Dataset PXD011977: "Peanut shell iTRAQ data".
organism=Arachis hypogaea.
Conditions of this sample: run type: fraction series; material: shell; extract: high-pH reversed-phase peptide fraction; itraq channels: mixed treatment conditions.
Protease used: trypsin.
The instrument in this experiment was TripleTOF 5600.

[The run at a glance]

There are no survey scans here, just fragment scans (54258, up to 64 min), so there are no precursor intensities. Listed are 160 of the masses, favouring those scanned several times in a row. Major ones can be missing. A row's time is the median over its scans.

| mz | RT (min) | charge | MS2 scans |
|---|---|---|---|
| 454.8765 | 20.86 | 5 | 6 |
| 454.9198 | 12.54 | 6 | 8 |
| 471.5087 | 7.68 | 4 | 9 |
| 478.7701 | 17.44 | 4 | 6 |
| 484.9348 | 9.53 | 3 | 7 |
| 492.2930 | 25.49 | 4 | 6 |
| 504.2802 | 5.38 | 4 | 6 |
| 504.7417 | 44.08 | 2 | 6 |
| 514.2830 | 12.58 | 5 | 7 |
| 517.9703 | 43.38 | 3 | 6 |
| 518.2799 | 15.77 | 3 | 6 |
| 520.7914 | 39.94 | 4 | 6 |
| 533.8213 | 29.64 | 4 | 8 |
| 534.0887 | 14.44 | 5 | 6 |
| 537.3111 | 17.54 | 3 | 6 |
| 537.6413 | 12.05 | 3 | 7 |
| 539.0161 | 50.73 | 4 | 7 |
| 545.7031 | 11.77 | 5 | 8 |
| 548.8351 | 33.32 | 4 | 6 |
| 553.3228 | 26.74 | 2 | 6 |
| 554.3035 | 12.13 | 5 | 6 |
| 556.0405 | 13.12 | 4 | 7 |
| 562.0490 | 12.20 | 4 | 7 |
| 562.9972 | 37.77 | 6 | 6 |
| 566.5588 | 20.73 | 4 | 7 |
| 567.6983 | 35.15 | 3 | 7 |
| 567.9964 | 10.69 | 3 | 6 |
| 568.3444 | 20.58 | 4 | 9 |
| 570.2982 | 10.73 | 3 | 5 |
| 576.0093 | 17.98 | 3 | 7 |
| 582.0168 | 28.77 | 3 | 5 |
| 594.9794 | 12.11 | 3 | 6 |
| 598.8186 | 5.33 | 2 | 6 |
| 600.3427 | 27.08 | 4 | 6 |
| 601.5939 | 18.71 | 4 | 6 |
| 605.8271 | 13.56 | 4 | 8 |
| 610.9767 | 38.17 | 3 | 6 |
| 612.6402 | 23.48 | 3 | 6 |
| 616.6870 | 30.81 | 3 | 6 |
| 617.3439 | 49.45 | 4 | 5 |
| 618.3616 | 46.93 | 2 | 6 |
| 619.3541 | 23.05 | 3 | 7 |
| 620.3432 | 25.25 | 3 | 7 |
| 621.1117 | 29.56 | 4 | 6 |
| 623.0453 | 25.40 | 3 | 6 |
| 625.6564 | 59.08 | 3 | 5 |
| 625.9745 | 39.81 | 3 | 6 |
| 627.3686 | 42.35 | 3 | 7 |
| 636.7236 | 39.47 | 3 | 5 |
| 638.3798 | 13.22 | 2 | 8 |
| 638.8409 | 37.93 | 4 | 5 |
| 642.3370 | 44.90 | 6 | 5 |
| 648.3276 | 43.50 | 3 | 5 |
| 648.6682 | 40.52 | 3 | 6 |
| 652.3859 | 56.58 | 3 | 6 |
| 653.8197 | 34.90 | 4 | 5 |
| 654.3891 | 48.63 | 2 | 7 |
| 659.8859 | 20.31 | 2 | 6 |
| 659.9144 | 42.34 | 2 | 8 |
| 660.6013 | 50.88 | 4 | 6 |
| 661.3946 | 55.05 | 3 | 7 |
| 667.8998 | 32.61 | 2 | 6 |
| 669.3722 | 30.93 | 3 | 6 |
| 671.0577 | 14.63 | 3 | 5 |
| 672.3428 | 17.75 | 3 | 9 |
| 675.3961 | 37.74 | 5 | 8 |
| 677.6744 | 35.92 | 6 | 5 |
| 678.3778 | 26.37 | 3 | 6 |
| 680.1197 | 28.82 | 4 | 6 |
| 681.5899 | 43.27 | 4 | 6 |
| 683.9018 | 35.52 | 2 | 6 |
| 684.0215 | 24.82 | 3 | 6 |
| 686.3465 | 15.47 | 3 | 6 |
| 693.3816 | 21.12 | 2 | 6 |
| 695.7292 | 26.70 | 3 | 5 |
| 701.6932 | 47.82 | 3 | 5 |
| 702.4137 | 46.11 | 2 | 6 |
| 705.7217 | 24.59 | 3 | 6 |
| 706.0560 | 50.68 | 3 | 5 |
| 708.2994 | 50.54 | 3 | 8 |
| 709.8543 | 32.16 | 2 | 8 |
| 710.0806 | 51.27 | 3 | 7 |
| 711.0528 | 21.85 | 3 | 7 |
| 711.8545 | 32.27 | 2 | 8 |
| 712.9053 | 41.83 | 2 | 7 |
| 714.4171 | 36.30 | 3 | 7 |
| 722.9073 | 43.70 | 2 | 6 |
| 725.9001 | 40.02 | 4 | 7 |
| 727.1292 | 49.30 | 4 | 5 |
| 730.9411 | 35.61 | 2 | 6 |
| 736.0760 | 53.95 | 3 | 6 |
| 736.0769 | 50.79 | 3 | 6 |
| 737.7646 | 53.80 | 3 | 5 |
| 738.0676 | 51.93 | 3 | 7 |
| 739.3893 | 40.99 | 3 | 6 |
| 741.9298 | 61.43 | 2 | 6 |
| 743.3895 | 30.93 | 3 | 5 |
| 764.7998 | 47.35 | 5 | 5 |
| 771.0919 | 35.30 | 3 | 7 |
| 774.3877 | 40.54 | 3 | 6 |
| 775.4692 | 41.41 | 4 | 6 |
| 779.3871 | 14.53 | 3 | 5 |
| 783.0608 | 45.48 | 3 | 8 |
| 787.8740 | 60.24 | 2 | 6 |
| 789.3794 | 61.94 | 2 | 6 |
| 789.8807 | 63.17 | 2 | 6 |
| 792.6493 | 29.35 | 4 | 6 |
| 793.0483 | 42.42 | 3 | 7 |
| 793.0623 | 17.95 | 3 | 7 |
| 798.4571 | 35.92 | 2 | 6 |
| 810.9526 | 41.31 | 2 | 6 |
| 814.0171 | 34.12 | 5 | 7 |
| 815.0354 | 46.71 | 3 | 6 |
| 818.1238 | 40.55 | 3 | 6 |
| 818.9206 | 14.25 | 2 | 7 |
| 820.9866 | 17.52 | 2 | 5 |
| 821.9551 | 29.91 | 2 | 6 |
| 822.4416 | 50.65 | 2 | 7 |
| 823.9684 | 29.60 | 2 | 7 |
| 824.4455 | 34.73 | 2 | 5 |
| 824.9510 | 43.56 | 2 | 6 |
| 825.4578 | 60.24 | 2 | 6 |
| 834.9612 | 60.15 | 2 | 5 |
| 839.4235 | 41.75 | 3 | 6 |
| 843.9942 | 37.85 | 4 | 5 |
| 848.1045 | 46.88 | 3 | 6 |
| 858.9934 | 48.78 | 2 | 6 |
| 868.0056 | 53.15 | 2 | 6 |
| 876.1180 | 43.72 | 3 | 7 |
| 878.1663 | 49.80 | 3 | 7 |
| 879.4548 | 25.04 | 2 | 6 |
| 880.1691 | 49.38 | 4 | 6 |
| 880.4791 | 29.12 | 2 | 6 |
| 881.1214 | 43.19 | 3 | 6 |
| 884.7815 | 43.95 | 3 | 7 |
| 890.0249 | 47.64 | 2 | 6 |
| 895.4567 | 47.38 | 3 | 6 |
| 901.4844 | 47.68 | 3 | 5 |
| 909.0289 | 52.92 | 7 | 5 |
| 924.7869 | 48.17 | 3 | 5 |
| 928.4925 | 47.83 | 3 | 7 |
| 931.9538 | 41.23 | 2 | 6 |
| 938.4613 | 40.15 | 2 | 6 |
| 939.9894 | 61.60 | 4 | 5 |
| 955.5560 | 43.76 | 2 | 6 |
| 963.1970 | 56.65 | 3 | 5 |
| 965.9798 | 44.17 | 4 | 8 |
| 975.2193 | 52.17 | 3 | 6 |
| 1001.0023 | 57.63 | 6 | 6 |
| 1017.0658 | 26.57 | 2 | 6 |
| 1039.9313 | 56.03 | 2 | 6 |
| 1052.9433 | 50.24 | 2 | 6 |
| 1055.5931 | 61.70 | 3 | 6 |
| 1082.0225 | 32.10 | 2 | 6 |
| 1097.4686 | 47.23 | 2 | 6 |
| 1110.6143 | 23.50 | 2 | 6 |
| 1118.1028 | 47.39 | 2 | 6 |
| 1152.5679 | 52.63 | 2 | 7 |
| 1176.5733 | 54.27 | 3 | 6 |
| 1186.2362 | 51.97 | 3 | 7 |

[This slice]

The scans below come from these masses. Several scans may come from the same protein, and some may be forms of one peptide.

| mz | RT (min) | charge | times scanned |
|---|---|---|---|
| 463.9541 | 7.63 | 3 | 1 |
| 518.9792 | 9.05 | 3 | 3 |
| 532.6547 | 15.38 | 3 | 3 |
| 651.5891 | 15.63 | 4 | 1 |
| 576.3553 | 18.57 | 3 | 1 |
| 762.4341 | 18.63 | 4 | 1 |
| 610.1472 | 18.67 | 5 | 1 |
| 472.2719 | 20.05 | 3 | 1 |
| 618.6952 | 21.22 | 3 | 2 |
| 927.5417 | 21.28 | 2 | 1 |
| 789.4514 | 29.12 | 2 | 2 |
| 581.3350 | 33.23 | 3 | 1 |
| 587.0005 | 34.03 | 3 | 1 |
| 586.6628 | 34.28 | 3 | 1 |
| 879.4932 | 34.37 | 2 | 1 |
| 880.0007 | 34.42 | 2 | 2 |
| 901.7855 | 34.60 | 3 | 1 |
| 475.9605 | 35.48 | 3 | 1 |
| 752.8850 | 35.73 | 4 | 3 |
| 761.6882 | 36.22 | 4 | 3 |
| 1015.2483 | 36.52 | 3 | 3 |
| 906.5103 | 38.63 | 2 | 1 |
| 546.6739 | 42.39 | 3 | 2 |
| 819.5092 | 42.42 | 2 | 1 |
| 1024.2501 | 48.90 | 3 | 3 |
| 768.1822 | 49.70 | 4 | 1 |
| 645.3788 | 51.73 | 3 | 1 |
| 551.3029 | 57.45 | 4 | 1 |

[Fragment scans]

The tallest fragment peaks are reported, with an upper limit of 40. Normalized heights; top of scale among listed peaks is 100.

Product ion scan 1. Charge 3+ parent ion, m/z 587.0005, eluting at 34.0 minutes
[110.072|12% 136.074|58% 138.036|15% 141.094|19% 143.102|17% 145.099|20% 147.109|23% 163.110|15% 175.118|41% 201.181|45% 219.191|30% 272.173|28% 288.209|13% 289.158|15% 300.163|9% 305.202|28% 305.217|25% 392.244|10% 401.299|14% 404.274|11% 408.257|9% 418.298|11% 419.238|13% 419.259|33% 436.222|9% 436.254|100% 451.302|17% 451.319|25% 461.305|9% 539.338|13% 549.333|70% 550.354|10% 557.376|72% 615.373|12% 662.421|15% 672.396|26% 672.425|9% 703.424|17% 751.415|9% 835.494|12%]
ID: (itraq8)-MLLSSSYDGVIIR at M+1
How sure: 0.99
Protein: Uncharacterized protein (Ahy_A09g042154, A0A445BEX1)
Annotation:
136.074	Imm-Y
175.118	y1
288.209	y2
408.257	a1
436.254	b1
549.333	b2
557.376	y5
662.421	b3
672.396	y6

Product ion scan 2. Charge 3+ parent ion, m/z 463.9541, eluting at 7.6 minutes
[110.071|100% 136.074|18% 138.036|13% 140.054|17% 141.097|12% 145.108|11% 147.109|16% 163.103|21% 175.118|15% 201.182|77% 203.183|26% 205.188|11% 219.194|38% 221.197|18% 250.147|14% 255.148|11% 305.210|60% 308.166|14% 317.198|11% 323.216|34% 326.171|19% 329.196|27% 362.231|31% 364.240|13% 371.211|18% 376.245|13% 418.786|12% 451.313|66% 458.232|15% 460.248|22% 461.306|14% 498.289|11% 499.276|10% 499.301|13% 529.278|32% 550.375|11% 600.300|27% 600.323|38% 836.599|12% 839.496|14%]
ID: (itraq8)-GHLEVVK(itraq8)
How sure: 0.30
Protein: Uncharacterized protein (Ahy_Scaffold1g107333, A0A444WVE0), if the peptide is right
Annotation:
110.071	Imm-H
250.147	b2^2
305.210	cleaved tag
362.231	b1
371.211	b4^2
451.313	y1
550.375	y2

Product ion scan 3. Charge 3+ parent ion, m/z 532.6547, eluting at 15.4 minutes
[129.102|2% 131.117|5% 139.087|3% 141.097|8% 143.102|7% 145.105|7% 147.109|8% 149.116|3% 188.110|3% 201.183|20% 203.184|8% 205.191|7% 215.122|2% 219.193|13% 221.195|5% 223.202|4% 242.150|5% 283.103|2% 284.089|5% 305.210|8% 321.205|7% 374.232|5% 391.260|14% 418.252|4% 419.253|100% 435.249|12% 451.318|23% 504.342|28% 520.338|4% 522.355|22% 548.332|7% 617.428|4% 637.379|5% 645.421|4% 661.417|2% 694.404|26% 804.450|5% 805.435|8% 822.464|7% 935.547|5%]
ID: no confident match

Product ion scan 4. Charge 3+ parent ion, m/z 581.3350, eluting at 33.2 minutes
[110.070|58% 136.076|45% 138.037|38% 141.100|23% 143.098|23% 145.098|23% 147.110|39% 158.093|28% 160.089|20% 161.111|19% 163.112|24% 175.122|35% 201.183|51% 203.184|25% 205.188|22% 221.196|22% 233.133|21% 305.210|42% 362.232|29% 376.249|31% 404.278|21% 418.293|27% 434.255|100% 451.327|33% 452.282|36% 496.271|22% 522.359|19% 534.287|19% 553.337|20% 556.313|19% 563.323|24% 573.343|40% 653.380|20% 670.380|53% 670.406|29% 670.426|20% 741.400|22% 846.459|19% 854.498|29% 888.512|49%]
ID: (itraq8)-EFPPLIAPPTSIR
How sure: 0.90
Protein: LysM domain-containing protein (Ahy_Scaffold5g107761, A0A444WQ44)
Annotation:
158.093	y1-NH3
175.122	y1
305.210	cleaved tag
434.255	b1
553.337	a2
556.313	y5-NH3
563.323	b2-H2O
573.343	y5
670.380	y6
854.498	y8
888.512	b5

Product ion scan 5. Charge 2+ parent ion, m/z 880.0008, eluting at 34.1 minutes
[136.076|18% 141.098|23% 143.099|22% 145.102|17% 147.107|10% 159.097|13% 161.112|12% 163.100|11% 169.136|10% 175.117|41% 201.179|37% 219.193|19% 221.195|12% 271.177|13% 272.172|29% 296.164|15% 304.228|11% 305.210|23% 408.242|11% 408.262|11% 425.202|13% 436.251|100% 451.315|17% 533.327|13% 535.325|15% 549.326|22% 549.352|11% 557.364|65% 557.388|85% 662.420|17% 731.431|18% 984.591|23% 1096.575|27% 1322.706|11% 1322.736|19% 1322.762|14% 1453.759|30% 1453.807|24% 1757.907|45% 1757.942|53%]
ID: (itraq8)-MLLSSSYDGVIIR at M+1
How sure: 0.45
Protein: Uncharacterized protein (Ahy_A09g042154, A0A445BEX1), if the peptide is right
Annotation:
136.076	Imm-Y
175.117	y1
271.177	y2-NH3
305.210	cleaved tag
408.262	a1
436.251	b1
557.388	y5
662.420	b3
731.431	b4-H2O
1096.575	y10
1322.736	y12

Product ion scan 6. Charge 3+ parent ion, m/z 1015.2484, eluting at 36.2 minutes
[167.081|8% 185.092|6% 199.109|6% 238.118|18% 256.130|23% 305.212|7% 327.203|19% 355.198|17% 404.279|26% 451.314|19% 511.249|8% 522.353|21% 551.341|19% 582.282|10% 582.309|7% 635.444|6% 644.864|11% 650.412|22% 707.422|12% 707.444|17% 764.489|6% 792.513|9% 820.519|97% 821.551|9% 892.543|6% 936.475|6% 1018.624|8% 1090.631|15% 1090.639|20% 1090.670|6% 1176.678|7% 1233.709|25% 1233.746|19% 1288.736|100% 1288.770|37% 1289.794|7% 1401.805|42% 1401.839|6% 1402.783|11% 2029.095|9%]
ID: (itraq8)-VFVGLPTTGGPAPSAVPTPTGAELAK(itraq8)
How sure: 0.99
Protein: Mitochondrial phosphate carrier protein (Ahy_B06g084556, A0A444YS77)
Annotation:
167.081	int PS-H2O
185.092	int PS
199.109	int PT
238.118	int APS-H2O
256.130	int APS
305.212	cleaved tag
355.198	int PSAV
404.279	b1
451.314	y1
511.249	int PTTGGP
522.353	y2
551.341	b2
635.444	y3
644.864	y10^2
650.412	b3
707.444	b4
764.489	y4
820.519	b5
892.543	y6
1018.624	b7
1090.639	y8
1176.678	b9
1233.709	b10
1288.736	y10
1401.805	b12

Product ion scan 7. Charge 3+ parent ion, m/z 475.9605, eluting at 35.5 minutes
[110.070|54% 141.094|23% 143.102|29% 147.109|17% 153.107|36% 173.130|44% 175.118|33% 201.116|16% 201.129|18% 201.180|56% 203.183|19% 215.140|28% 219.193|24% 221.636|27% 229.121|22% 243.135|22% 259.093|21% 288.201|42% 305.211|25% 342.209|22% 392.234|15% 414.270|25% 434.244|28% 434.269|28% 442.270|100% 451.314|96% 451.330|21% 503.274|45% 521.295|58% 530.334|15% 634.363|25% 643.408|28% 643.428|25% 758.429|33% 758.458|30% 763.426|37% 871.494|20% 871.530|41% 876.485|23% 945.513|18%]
ID: (itraq8)-HILDILEIR
How sure: 0.99
Protein: DNA-directed RNA polymerase subunit alpha (rpoA, A0A191UJA3)
Annotation:
110.070	Imm-H
175.118	y1
221.636	b1^2
288.201	y2
305.211	cleaved tag
392.234	b4^2
414.270	a1
442.270	b1
530.334	y4
643.408	y5
758.429	y6
871.530	y7

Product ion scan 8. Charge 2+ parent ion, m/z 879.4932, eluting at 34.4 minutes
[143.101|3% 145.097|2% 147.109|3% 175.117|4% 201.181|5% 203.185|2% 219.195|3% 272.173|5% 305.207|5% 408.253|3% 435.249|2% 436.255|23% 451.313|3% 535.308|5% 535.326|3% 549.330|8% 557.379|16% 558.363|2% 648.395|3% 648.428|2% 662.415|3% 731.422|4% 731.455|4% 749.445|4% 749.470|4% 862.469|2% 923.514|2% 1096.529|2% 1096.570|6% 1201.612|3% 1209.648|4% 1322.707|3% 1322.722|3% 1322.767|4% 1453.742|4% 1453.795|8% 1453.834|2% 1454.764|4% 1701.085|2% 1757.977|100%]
ID: (itraq8)-MLLSSSYDGVIIR
How sure: 0.99
Protein: Uncharacterized protein (Ahy_A09g042154, A0A445BEX1)
Annotation:
175.117	y1
408.253	a1
436.255	b1
549.330	b2
557.379	y5
662.415	b3
731.455	b4-H2O
749.445	b4
923.514	b6
1096.570	y10
1201.612	b8
1209.648	y11
1322.722	y12
1757.977	parent

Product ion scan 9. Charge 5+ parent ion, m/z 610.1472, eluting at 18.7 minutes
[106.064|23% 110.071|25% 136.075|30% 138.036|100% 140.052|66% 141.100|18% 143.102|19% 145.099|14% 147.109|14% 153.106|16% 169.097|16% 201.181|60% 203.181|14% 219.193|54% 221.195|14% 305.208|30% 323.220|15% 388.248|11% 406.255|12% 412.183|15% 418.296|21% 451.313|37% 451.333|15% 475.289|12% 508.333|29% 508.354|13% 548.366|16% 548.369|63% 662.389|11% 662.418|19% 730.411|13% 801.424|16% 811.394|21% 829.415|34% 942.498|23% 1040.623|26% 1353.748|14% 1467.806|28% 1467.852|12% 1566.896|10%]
ID: (itraq8)-K(itraq8)STDIAENVPAENPVIPDPK(itraq8)
How sure: 0.90
Protein: TBC1 domain family member 15 (Ahy_B01g055356, A0A445AW06)
Annotation:
451.313	y1
548.369	y2
1040.623	b4
1467.806	b8
1566.896	b9

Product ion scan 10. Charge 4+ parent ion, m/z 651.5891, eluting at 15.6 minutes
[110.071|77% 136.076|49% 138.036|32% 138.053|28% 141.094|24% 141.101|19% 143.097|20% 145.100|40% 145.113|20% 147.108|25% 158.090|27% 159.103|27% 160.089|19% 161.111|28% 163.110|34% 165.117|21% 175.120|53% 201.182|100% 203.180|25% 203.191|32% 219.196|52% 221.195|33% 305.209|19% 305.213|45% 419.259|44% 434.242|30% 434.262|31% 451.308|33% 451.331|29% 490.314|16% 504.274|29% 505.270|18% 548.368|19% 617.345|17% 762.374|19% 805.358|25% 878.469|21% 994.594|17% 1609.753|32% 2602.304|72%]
ID: (itraq8)-EAGK(itraq8)PGMSDDEVRDFVSR
How sure: 0.90
Protein: D-glycerate 3-kinase (Ahy_B09g094763, A0A444XC45)
Annotation:
158.090	y1-NH3
175.120	y1
305.213	cleaved tag
434.262	b1
504.274	y8^2
762.374	y6-NH3
805.358	y14^2
878.469	y7
994.594	b4
1609.753	y14

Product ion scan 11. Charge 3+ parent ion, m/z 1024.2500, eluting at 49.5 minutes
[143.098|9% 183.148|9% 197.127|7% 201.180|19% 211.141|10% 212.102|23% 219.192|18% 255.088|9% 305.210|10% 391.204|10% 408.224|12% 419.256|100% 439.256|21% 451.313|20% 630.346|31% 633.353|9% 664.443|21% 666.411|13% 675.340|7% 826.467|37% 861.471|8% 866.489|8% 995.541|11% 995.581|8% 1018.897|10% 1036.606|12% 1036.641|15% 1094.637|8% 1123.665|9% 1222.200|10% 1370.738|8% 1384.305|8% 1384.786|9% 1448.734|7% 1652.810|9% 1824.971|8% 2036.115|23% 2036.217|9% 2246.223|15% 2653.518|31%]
ID: (itraq8)-EAQVESGSSVAVFGLGAVGLGAISGAK(itraq8) at M+1
How sure: 0.60
Protein: Enoyl reductase (ER) domain-containing protein (Ahy_B03g068011, A0A445A8Q3), if the peptide is right
Annotation:
451.313	y1
633.353	b3
666.411	y4
861.471	b5
1448.734	b12

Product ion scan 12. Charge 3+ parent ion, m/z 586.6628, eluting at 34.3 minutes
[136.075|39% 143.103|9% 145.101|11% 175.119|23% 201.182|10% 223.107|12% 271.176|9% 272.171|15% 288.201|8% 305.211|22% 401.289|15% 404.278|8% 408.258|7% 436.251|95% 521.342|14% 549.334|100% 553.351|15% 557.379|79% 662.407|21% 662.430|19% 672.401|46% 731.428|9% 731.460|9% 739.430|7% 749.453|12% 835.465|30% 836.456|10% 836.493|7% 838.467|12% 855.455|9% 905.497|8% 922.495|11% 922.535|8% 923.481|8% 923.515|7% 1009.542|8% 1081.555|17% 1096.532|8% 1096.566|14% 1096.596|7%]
Same neutral mass as scan 8, in a different charge state and at about the same time. Recurring here: that scan's b1, b2, b3, b4, b6, y1, y5 and y10.
ID: (itraq8)-MLLSSSYDGVIIR
How sure: 0.99
Protein: Uncharacterized protein (Ahy_A09g042154, A0A445BEX1)
Annotation:
136.075	Imm-Y
175.119	y1
271.176	y2-NH3
288.201	y2
305.211	cleaved tag
401.289	y3
408.258	a1
436.251	b1
521.342	a2
549.334	b2
557.379	y5
662.430	b3
672.401	y6
749.453	b4
835.465	y7
836.493	b5
905.497	b6-H2O
922.495	y8
923.515	b6
1009.542	y9
1096.566	y10

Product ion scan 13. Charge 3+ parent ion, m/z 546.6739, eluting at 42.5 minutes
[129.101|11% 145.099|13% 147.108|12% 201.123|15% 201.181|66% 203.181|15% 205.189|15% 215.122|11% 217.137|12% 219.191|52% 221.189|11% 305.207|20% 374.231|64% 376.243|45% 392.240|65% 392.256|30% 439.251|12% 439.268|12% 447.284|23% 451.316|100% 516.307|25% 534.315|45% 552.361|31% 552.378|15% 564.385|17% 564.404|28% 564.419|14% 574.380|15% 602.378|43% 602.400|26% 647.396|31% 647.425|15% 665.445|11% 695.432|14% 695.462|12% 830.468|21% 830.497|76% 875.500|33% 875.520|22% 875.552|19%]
ID: (itraq8)-SPLLDLMIK(itraq8)
How sure: 0.99
Protein: Uncharacterized protein (Ahy_A05g023187, A0A445D2J9)
Annotation:
392.240	b1
439.251	int PLLD
451.316	y1
564.404	y2
574.380	a3
602.378	b3
695.432	y3
830.497	b5

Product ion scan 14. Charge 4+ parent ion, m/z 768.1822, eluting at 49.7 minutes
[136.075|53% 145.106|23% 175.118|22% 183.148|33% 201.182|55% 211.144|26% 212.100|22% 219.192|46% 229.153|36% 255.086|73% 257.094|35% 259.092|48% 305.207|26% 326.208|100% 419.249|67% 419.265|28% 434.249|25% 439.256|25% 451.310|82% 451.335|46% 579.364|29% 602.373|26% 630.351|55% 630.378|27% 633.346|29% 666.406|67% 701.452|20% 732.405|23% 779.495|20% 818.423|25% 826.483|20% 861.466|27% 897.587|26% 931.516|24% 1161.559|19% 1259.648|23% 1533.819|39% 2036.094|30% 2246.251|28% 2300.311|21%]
ID: (itraq8)-EAQVESGSSVAVFGLGAVGLGAISGAK(itraq8)
How sure: 0.90
Protein: Enoyl reductase (ER) domain-containing protein (Ahy_B03g068011, A0A445A8Q3)
Annotation:
434.249	b1
451.310	y1
579.364	y3
633.346	b3
666.406	y4
732.405	b4
779.495	y5
861.466	b5
1161.559	b9-H2O

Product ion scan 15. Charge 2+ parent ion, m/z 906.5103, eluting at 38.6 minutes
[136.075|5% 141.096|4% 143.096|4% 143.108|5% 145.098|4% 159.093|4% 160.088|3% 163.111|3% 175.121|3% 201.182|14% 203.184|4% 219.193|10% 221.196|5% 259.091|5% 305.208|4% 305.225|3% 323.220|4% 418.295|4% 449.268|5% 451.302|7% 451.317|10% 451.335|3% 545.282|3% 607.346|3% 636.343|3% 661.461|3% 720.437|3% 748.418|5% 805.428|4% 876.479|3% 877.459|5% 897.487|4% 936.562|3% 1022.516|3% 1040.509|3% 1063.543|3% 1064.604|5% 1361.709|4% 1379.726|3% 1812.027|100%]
ID: (itraq8)-GSWLGAWGIEK(itraq8)
How sure: 0.45
Could also be: (itraq8)-GSWLGAWGLEK(itraq8) (confidence 0.45)
Mass alone cannot separate the I and L versions.
Protein: AMP-dependent synthetase/ligase domain-containing protein (Ahy_A07g035595, A0A445CEB1)
Annotation (top candidate):
159.093	Imm-W
449.268	b2
451.317	y1
607.346	a3
720.437	a4
748.418	b4
876.479	b6
936.562	y5
1064.604	y7
1361.709	b10
1812.027	parent

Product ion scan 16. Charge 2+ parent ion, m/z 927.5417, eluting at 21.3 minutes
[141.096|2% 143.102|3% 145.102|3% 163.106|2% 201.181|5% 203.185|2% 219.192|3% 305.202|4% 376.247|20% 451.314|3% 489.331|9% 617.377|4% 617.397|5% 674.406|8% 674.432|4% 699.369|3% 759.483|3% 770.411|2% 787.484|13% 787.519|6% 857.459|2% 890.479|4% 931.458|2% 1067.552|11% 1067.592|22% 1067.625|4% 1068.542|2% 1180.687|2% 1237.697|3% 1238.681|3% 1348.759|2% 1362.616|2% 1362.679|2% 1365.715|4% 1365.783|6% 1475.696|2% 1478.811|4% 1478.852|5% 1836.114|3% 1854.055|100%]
ID: (itraq8)-AIQGIPLSAPASATPR
How sure: 0.99
Protein: Uncharacterized protein (Ahy_A05g023187, A0A445D2J9)
Annotation:
376.247	b1
489.331	b2
617.397	b3
674.406	b4
699.369	y7
770.411	y8
787.484	b5
857.459	y9
1067.592	y11
1067.625	b8-NH3
1180.687	y12
1237.697	y13
1478.852	y15

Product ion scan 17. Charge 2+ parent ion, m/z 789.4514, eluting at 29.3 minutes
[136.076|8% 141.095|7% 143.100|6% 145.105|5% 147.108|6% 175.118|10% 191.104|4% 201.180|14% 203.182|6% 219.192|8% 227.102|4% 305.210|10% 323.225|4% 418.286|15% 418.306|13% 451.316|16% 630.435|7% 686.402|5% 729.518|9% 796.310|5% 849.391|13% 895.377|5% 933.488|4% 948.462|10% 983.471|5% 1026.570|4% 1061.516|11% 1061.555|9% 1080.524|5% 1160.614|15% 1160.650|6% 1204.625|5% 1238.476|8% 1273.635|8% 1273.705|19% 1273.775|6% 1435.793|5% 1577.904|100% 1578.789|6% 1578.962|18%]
ID: (itraq8)-LVLVGSSEWQR
How sure: 0.99
Protein: histidine--tRNA ligase (Ahy_B06g082561, A0A444YNQ3)
Annotation:
175.118	y1
418.306	b1
729.518	b4
849.391	y7
948.462	y8
1061.555	y9
1160.614	y10
1577.904	parent

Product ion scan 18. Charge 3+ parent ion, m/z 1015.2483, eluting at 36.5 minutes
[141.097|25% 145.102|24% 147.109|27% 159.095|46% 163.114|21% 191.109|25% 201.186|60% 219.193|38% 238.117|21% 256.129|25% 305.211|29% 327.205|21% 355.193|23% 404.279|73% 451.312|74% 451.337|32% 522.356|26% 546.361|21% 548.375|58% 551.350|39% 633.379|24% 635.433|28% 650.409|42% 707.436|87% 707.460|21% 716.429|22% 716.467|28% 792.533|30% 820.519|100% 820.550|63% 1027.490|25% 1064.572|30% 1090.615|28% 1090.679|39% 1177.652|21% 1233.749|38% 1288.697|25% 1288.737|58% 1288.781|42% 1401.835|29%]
The same precursor as scan 6 and at about the same time. Shared peaks include scan 6's b3, b4, b5, y1, y2, y3, y8 and y10.
ID: (itraq8)-VFVGLPTTGGPAPSAVPTPTGAELAK(itraq8)
How sure: 0.90
Protein: Mitochondrial phosphate carrier protein (Ahy_B06g084556, A0A444YS77)
Annotation:
238.117	int APS-H2O
256.129	int APS
305.211	cleaved tag
355.193	int PSAV
404.279	b1
451.312	y1
522.356	y2
551.350	b2
635.433	y3
650.409	b3
707.436	b4
820.519	b5
1090.615	y8
1288.737	y10

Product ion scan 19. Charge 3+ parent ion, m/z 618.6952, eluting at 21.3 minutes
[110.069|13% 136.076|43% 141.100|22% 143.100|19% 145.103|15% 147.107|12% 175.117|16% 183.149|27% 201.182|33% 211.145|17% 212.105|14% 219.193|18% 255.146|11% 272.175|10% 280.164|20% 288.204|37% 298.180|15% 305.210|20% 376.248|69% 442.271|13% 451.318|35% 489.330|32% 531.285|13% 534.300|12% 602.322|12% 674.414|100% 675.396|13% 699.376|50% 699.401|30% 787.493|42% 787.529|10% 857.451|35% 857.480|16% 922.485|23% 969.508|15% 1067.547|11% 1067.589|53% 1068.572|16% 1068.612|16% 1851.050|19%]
The same neutral mass as scan 16, in a different charge state and at about the same time. The peaks in common include scan 16's b1, b2, b4, b5, y7, y9 and y11.
ID: (itraq8)-AIQGIPLSAPASATPR
How sure: 0.99
Protein: Uncharacterized protein (Ahy_A05g023187, A0A445D2J9)
Annotation:
175.117	y1
183.149	int IP-CO
211.145	int IP
255.146	y2-NH3
272.175	y2
305.210	cleaved tag
376.248	b1
489.330	b2
531.285	y5
534.300	y11^2
602.322	y6
674.414	b4
699.376	y7
787.493	b5
857.451	y9
1067.589	y11

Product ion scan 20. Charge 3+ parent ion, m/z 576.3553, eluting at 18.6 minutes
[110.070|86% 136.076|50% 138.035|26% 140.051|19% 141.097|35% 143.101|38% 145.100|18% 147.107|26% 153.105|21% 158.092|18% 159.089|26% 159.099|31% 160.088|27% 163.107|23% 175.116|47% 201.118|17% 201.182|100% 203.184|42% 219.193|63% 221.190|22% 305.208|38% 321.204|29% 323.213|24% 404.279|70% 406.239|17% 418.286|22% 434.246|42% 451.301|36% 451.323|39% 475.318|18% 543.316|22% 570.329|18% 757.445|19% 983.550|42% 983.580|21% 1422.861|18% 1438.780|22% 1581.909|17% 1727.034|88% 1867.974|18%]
ID: (itraq8)-VALRPELTPSLAR
How sure: 0.99
Protein: histidine--tRNA ligase (Ahy_B06g082561, A0A444YNQ3)
Annotation:
158.092	y1-NH3
175.116	y1
404.279	b1
475.318	b2
543.316	y5
570.329	y10^2
757.445	y7
983.550	y9
1727.034	parent

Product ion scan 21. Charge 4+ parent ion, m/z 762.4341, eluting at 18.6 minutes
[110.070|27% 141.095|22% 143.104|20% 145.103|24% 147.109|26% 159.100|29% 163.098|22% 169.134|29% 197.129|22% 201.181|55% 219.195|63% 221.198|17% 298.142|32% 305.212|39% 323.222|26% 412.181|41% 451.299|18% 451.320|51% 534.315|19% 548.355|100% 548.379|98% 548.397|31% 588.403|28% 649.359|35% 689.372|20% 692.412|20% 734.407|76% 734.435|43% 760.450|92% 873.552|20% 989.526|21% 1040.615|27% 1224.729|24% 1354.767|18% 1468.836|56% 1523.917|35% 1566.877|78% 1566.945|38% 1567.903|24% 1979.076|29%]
Same neutral mass as scan 9, in a different charge state and at about the same time. The peaks in common include scan 9's b4, b9, y1 and y2.
ID: (itraq8)-K(itraq8)STDIAENVPAENPVIPDPK(itraq8)
How sure: 0.90
Protein: TBC1 domain family member 15 (Ahy_B01g055356, A0A445AW06)
Annotation:
305.212	cleaved tag
412.181	int PAEN
451.320	y1
548.379	y2
734.407	b8^2
760.450	y4
873.552	y5
989.526	b13^2
1040.615	b4
1224.729	b6
1566.877	b9

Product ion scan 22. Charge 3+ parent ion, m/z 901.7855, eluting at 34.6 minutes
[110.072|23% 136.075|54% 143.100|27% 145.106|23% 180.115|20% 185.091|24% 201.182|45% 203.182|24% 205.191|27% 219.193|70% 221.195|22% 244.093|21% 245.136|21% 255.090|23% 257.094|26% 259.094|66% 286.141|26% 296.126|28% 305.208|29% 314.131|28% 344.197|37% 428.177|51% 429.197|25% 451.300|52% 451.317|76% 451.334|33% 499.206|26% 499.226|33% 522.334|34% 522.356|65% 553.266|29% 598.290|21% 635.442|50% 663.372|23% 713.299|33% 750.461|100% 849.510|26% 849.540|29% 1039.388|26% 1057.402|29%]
ID: TGYTGEDGFEISVPSENAVDLAK(itraq8)
How sure: 0.90
Protein: Aminomethyltransferase (Ahy_B04g069470, A0A444ZCQ0)
Annotation:
136.075	Imm-Y
286.141	int AVD
428.177	int PSEN
451.317	y1
522.356	y2
635.442	y3
750.461	y4
849.540	y5
1039.388	b10-H2O
1057.402	b10

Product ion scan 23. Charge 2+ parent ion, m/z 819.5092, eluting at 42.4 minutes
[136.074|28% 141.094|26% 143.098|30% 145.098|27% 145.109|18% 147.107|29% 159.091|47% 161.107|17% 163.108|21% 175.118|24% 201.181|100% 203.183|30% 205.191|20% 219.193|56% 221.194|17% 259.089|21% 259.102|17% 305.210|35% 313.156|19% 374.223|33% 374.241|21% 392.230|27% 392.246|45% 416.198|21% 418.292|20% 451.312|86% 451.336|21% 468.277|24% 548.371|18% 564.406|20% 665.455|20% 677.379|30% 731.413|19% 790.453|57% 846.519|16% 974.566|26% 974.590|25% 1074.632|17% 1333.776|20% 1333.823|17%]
Same neutral mass as scan 13, in a different charge state and at about the same time. Shared peaks include that scan's b1, y1 and y2.
ID: (itraq8)-SPLLDLMIK(itraq8)
How sure: 0.90
Protein: Uncharacterized protein (Ahy_A05g023187, A0A445D2J9)
Annotation:
392.246	b1
451.312	y1
564.406	y2
1074.632	b7

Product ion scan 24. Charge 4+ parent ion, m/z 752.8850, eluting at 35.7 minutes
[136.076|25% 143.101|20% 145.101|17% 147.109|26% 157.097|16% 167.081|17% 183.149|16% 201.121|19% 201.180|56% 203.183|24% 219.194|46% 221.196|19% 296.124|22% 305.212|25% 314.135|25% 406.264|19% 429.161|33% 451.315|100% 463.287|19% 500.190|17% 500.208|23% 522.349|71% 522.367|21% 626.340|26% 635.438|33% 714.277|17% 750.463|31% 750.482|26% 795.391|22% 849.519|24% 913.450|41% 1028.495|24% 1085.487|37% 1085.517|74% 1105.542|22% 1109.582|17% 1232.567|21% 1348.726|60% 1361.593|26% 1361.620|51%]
Relative to scan 22, the neutral mass is about 305.18 Da heavier. Shared peaks include scan 22's y1, y2, y3 and y4.
ID: (itraq8)-TGYTGEDGFEISVPSEN(deam)AVDLAK(itraq8)
How sure: 0.85
Could also be: (itraq8)-TGYTGEDGFEISVPSENAVDLAK(itraq8) at M+1 (confidence 0.05)
The extra dalton could be deamidation or an isotope peak.
Protein: Aminomethyltransferase (Ahy_B04g069470, A0A444ZCQ0)
Annotation (top candidate):
136.076	Imm-Y
201.121	int IS
296.124	int PSE-H2O
305.212	cleaved tag
314.135	int PSE
406.264	b1
429.161	int PSEN(deam)
451.315	y1
463.287	b2
522.349	y2
626.340	b3
635.438	y3
750.463	y4
849.519	y5
913.450	b6
1028.495	b7
1085.517	b8
1232.567	b9
1348.726	y10
1361.620	b10

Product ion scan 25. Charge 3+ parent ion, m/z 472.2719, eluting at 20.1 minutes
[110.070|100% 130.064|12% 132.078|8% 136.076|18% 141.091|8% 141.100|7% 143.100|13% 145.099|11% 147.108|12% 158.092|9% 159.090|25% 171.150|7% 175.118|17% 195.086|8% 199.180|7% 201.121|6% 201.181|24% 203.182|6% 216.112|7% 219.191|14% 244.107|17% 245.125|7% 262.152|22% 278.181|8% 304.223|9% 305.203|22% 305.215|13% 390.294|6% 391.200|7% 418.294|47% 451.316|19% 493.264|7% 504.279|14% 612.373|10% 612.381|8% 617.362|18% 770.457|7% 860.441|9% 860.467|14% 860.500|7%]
ID: (itraq8)-IHGWLIESR
How sure: 0.99
Protein: TIP41-like protein (Ahy_B09g099986, A0A444XWF1)
Annotation:
110.070	Imm-H
158.092	y1-NH3
159.090	Imm-W
175.118	y1
216.112	int GW-CO
244.107	int GW
245.125	y2-NH3
262.152	y2
278.181	b2^2
305.215	cleaved tag
391.200	y3
418.294	b1
504.279	y4
612.381	b3
617.362	y5
860.467	y7

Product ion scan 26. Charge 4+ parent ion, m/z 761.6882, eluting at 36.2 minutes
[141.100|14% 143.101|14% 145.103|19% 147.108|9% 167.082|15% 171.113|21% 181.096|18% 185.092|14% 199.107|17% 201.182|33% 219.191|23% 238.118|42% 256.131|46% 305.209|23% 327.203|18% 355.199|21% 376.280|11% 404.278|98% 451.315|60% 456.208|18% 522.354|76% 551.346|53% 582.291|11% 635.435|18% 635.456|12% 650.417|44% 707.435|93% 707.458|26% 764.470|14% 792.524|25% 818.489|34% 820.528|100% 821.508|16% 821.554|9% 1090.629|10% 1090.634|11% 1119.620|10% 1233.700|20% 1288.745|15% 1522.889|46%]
Same neutral mass as scan 6, at another charge and at about the same time. Recurring here: that scan's b4, b5, b10, y1, y2, y3, y8 and y10.
ID: (itraq8)-VFVGLPTTGGPAPSAVPTPTGAELAK(itraq8)
How sure: 0.90
Protein: Mitochondrial phosphate carrier protein (Ahy_B06g084556, A0A444YS77)
Annotation:
167.082	int PS-H2O
171.113	int GL
181.096	int PT-H2O
185.092	int PS
199.107	int PT
305.209	cleaved tag
376.280	a1
404.278	b1
451.315	y1
456.208	int PTGAE
522.354	y2
551.346	b2
635.435	y3
650.417	b3
707.435	b4
764.470	y4
792.524	a5
818.489	y5-NH3
820.528	b5
1090.634	y8
1233.700	b10
1288.745	y10

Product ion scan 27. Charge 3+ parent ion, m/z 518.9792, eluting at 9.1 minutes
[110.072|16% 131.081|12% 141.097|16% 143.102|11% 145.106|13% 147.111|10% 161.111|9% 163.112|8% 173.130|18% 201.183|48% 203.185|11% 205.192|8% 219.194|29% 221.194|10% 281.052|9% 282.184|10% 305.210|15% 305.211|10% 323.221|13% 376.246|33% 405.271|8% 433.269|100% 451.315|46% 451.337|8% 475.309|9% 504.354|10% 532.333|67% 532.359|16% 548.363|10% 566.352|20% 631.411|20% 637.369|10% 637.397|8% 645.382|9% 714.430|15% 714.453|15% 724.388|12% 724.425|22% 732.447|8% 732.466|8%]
ID: (itraq8)-QVVTVSADK(itraq8)
How sure: 0.99
Protein: Uncharacterized protein (Ahy_A09g042154, A0A445BEX1)
Annotation:
305.211	cleaved tag
405.271	a1
433.269	b1
451.315	y1
504.354	a2
532.333	b2
566.352	y2
631.411	b3
637.369	y3
714.453	b4-H2O
724.425	y4
732.447	b4

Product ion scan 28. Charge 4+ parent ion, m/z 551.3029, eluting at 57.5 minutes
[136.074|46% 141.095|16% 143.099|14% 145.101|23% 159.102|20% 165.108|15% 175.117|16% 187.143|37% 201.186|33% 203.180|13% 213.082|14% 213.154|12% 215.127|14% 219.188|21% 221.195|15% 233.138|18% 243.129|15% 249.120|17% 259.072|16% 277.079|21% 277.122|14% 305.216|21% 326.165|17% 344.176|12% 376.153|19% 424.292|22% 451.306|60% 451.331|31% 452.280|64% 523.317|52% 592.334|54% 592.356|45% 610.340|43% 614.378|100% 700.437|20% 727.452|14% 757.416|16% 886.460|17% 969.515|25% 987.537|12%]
ID: (itraq8)-FASFETIVEM(ox)IYK(itraq8)
How sure: 0.99
Protein: Mitochondrial phosphate carrier protein (Ahy_B06g084556, A0A444YS77)
Annotation:
136.074	Imm-Y
376.153	int VEM(ox)
452.280	b1
523.317	b2
592.334	b3-H2O
614.378	y2
757.416	b4
886.460	b5

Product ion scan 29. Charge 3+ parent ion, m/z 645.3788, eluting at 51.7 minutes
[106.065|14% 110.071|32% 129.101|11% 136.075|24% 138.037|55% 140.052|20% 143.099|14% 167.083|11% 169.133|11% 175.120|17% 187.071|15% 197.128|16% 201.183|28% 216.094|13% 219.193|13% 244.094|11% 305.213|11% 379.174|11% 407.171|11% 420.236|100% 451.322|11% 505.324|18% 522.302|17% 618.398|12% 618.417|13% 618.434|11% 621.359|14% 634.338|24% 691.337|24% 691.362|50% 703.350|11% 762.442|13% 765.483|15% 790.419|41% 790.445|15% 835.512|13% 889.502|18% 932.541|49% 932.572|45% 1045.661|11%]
ID: (itraq8)-DVDGVVLPTLVYLAR
How sure: 0.99
Protein: Cellulose synthase-like protein (Ahy_A01g004564, A0A445EWF4)
Annotation:
136.075	Imm-Y
175.120	y1
305.213	cleaved tag
420.236	b1
522.302	y4
634.338	b3
691.362	b4
790.419	b5
835.512	y7
889.502	b6
932.572	y8
1045.661	y9

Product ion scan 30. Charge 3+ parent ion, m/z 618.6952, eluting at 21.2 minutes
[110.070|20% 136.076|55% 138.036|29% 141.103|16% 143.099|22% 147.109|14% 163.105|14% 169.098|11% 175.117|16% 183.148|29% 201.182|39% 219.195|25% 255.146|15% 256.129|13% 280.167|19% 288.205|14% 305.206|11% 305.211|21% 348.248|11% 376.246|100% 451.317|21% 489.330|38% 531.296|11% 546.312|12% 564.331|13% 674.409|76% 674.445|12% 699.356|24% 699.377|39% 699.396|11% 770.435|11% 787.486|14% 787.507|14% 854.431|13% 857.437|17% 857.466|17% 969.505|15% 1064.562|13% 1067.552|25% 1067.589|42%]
Same precursor as scan 19 and at about the same time. The peaks in common include that scan's b2, b4, b5, y1, y5, y7, y9 and y11.
ID: (itraq8)-AIQGIPLSAPASATPR
How sure: 0.99
Protein: Uncharacterized protein (Ahy_A05g023187, A0A445D2J9)
Annotation:
175.117	y1
255.146	y2-NH3
256.129	int SAP
305.211	cleaved tag
348.248	a1
376.246	b1
489.330	b2
531.296	y5
674.409	b4
699.377	y7
787.507	b5
857.437	y9
1067.589	y11

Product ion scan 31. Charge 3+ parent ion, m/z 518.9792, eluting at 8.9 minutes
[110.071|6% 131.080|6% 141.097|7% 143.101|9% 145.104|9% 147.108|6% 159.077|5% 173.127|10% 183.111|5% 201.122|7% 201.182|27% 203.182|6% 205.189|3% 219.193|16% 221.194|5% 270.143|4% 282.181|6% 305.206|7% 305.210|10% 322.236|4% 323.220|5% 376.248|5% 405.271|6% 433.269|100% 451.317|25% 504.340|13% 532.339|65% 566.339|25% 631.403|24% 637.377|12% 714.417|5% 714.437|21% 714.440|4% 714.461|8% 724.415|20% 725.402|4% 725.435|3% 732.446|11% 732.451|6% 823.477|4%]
Same precursor as scan 27 and at about the same time. The peaks in common include scan 27's b1, b2, b3, b4, y1, y2, y3 and y4.
ID: (itraq8)-QVVTVSADK(itraq8)
How sure: 0.99
Protein: Uncharacterized protein (Ahy_A09g042154, A0A445BEX1)
Annotation:
131.080	int SA-CO
159.077	int SA
173.127	int VT-CO
183.111	int VT-H2O
201.122	int VT
305.210	cleaved tag
405.271	a1
433.269	b1
451.317	y1
504.340	a2
532.339	b2
566.339	y2
631.403	b3
637.377	y3
714.440	b4-H2O
724.415	y4
732.451	b4
823.477	y5

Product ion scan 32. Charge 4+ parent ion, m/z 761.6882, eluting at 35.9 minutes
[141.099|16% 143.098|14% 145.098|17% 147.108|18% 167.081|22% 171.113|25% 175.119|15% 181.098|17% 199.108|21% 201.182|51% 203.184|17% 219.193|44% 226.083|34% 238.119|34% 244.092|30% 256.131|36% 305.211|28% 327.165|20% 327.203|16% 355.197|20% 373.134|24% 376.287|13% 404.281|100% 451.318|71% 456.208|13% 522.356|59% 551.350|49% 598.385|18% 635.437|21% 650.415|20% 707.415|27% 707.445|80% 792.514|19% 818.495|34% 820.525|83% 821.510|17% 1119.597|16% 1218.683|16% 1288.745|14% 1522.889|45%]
Same precursor as scan 26 and at about the same time. The peaks in common include scan 26's b2, b3, b4, b5, y1, y2, y3 and y10.
ID: (itraq8)-VFVGLPTTGGPAPSAVPTPTGAELAK(itraq8)
How sure: 0.90
Protein: Mitochondrial phosphate carrier protein (Ahy_B06g084556, A0A444YS77)
Annotation:
171.113	int GL
181.098	int PT-H2O
199.108	int PT
238.119	int APS-H2O
256.131	int APS
305.211	cleaved tag
327.165	int APSA
355.197	int PSAV
376.287	a1
404.281	b1
451.318	y1
456.208	int PTGAE
522.356	y2
551.350	b2
635.437	y3
650.415	b3
707.445	b4
818.495	y5-NH3
820.525	b5
1288.745	y10

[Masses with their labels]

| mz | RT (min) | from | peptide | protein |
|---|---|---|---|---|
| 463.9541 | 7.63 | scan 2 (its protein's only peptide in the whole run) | (itraq8)-GHLEVVK(itraq8) (only a guess) | Uncharacterized protein (A0A444WVE0), if the peptide is right (rests on one peptide) |
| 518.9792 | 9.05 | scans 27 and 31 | (itraq8)-QVVTVSADK(itraq8) | Uncharacterized protein (A0A445BEX1) |
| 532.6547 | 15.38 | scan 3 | unknown | - |
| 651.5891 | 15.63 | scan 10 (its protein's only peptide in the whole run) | (itraq8)-EAGK(itraq8)PGMSDDEVRDFVSR | D-glycerate 3-kinase (A0A444XC45) (rests on one peptide) |
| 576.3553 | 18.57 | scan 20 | (itraq8)-VALRPELTPSLAR | histidine--tRNA ligase (A0A444YNQ3) |
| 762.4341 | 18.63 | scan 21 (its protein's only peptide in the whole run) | (itraq8)-K(itraq8)STDIAENVPAENPVIPDPK(itraq8) | TBC1 domain family member 15 (A0A445AW06) (rests on one peptide) |
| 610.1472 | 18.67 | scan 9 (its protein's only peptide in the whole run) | (itraq8)-K(itraq8)STDIAENVPAENPVIPDPK(itraq8) | TBC1 domain family member 15 (A0A445AW06) (rests on one peptide) |
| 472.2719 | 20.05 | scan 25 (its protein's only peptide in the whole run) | (itraq8)-IHGWLIESR | TIP41-like protein (A0A444XWF1) (rests on one peptide) |
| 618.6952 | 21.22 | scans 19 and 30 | (itraq8)-AIQGIPLSAPASATPR | Uncharacterized protein (A0A445D2J9) |
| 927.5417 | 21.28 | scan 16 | (itraq8)-AIQGIPLSAPASATPR | Uncharacterized protein (A0A445D2J9) |
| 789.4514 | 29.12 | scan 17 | (itraq8)-LVLVGSSEWQR | histidine--tRNA ligase (A0A444YNQ3) |
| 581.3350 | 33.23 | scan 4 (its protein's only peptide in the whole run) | (itraq8)-EFPPLIAPPTSIR | LysM domain-containing protein (A0A444WQ44) (rests on one peptide) |
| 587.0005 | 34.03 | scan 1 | (itraq8)-MLLSSSYDGVIIR at M+1 | Uncharacterized protein (A0A445BEX1) |
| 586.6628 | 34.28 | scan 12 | (itraq8)-MLLSSSYDGVIIR | Uncharacterized protein (A0A445BEX1) |
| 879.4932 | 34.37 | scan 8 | (itraq8)-MLLSSSYDGVIIR | Uncharacterized protein (A0A445BEX1) |
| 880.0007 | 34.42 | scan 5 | (itraq8)-MLLSSSYDGVIIR at M+1 (only a guess) | Uncharacterized protein (A0A445BEX1), if the peptide is right |
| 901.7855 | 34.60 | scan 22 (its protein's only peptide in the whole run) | TGYTGEDGFEISVPSENAVDLAK(itraq8) | Aminomethyltransferase (A0A444ZCQ0) (rests on one peptide) |
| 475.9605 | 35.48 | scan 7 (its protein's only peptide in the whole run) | (itraq8)-HILDILEIR | rpoA (rests on one peptide) |
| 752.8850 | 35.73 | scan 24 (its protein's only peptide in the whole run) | (itraq8)-TGYTGEDGFEISVPSEN(deam)AVDLAK(itraq8) | Aminomethyltransferase (A0A444ZCQ0) (rests on one peptide) |
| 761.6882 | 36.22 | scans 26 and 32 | (itraq8)-VFVGLPTTGGPAPSAVPTPTGAELAK(itraq8) | Mitochondrial phosphate carrier protein (A0A444YS77) |
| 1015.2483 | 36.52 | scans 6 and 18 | (itraq8)-VFVGLPTTGGPAPSAVPTPTGAELAK(itraq8) | Mitochondrial phosphate carrier protein (A0A444YS77) |
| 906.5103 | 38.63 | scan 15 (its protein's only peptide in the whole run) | (itraq8)-GSWLGAWGIEK(itraq8) (I or L uncertain) | AMP-dependent synthetase/ligase domain-containing protein (A0A445CEB1) (rests on one peptide) |
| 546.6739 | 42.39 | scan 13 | (itraq8)-SPLLDLMIK(itraq8) | Uncharacterized protein (A0A445D2J9) |
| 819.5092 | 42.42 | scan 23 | (itraq8)-SPLLDLMIK(itraq8) | Uncharacterized protein (A0A445D2J9) |
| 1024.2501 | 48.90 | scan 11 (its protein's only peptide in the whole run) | (itraq8)-EAQVESGSSVAVFGLGAVGLGAISGAK(itraq8) at M+1 (uncertain) | Enoyl reductase (ER) domain-containing protein (A0A445A8Q3), if the peptide is right (rests on one peptide) |
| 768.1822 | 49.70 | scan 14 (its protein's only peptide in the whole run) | (itraq8)-EAQVESGSSVAVFGLGAVGLGAISGAK(itraq8) | Enoyl reductase (ER) domain-containing protein (A0A445A8Q3) (rests on one peptide) |
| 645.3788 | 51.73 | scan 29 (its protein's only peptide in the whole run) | (itraq8)-DVDGVVLPTLVYLAR | Cellulose synthase-like protein (A0A445EWF4) (rests on one peptide) |
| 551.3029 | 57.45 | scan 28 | (itraq8)-FASFETIVEM(ox)IYK(itraq8) | Mitochondrial phosphate carrier protein (A0A444YS77) |

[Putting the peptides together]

- Scans 1, 8, 12, 27 and 31: 2 peptides of Uncharacterized protein (Ahy_A09g042154, A0A445BEX1). These scans cover residues 317-325 and 409-421 of its 692 residues. Scan 5 may belong here too.
- Scans 6, 18, 26, 28 and 32: 2 peptides of Mitochondrial phosphate carrier protein (Ahy_B06g084556, A0A444YS77). These scans cover residues 266-278 and 370-395 of its 396 residues.
- Scans 13, 16, 19, 23 and 30: 2 peptides of Uncharacterized protein (Ahy_A05g023187, A0A445D2J9). These scans cover residues 568-576 and 711-726 of its 731 residues.
- Scans 17 and 20: 2 peptides of histidine--tRNA ligase (Ahy_B06g082561, A0A444YNQ3). These scans cover residues 158-170 and 460-470 of its 492 residues.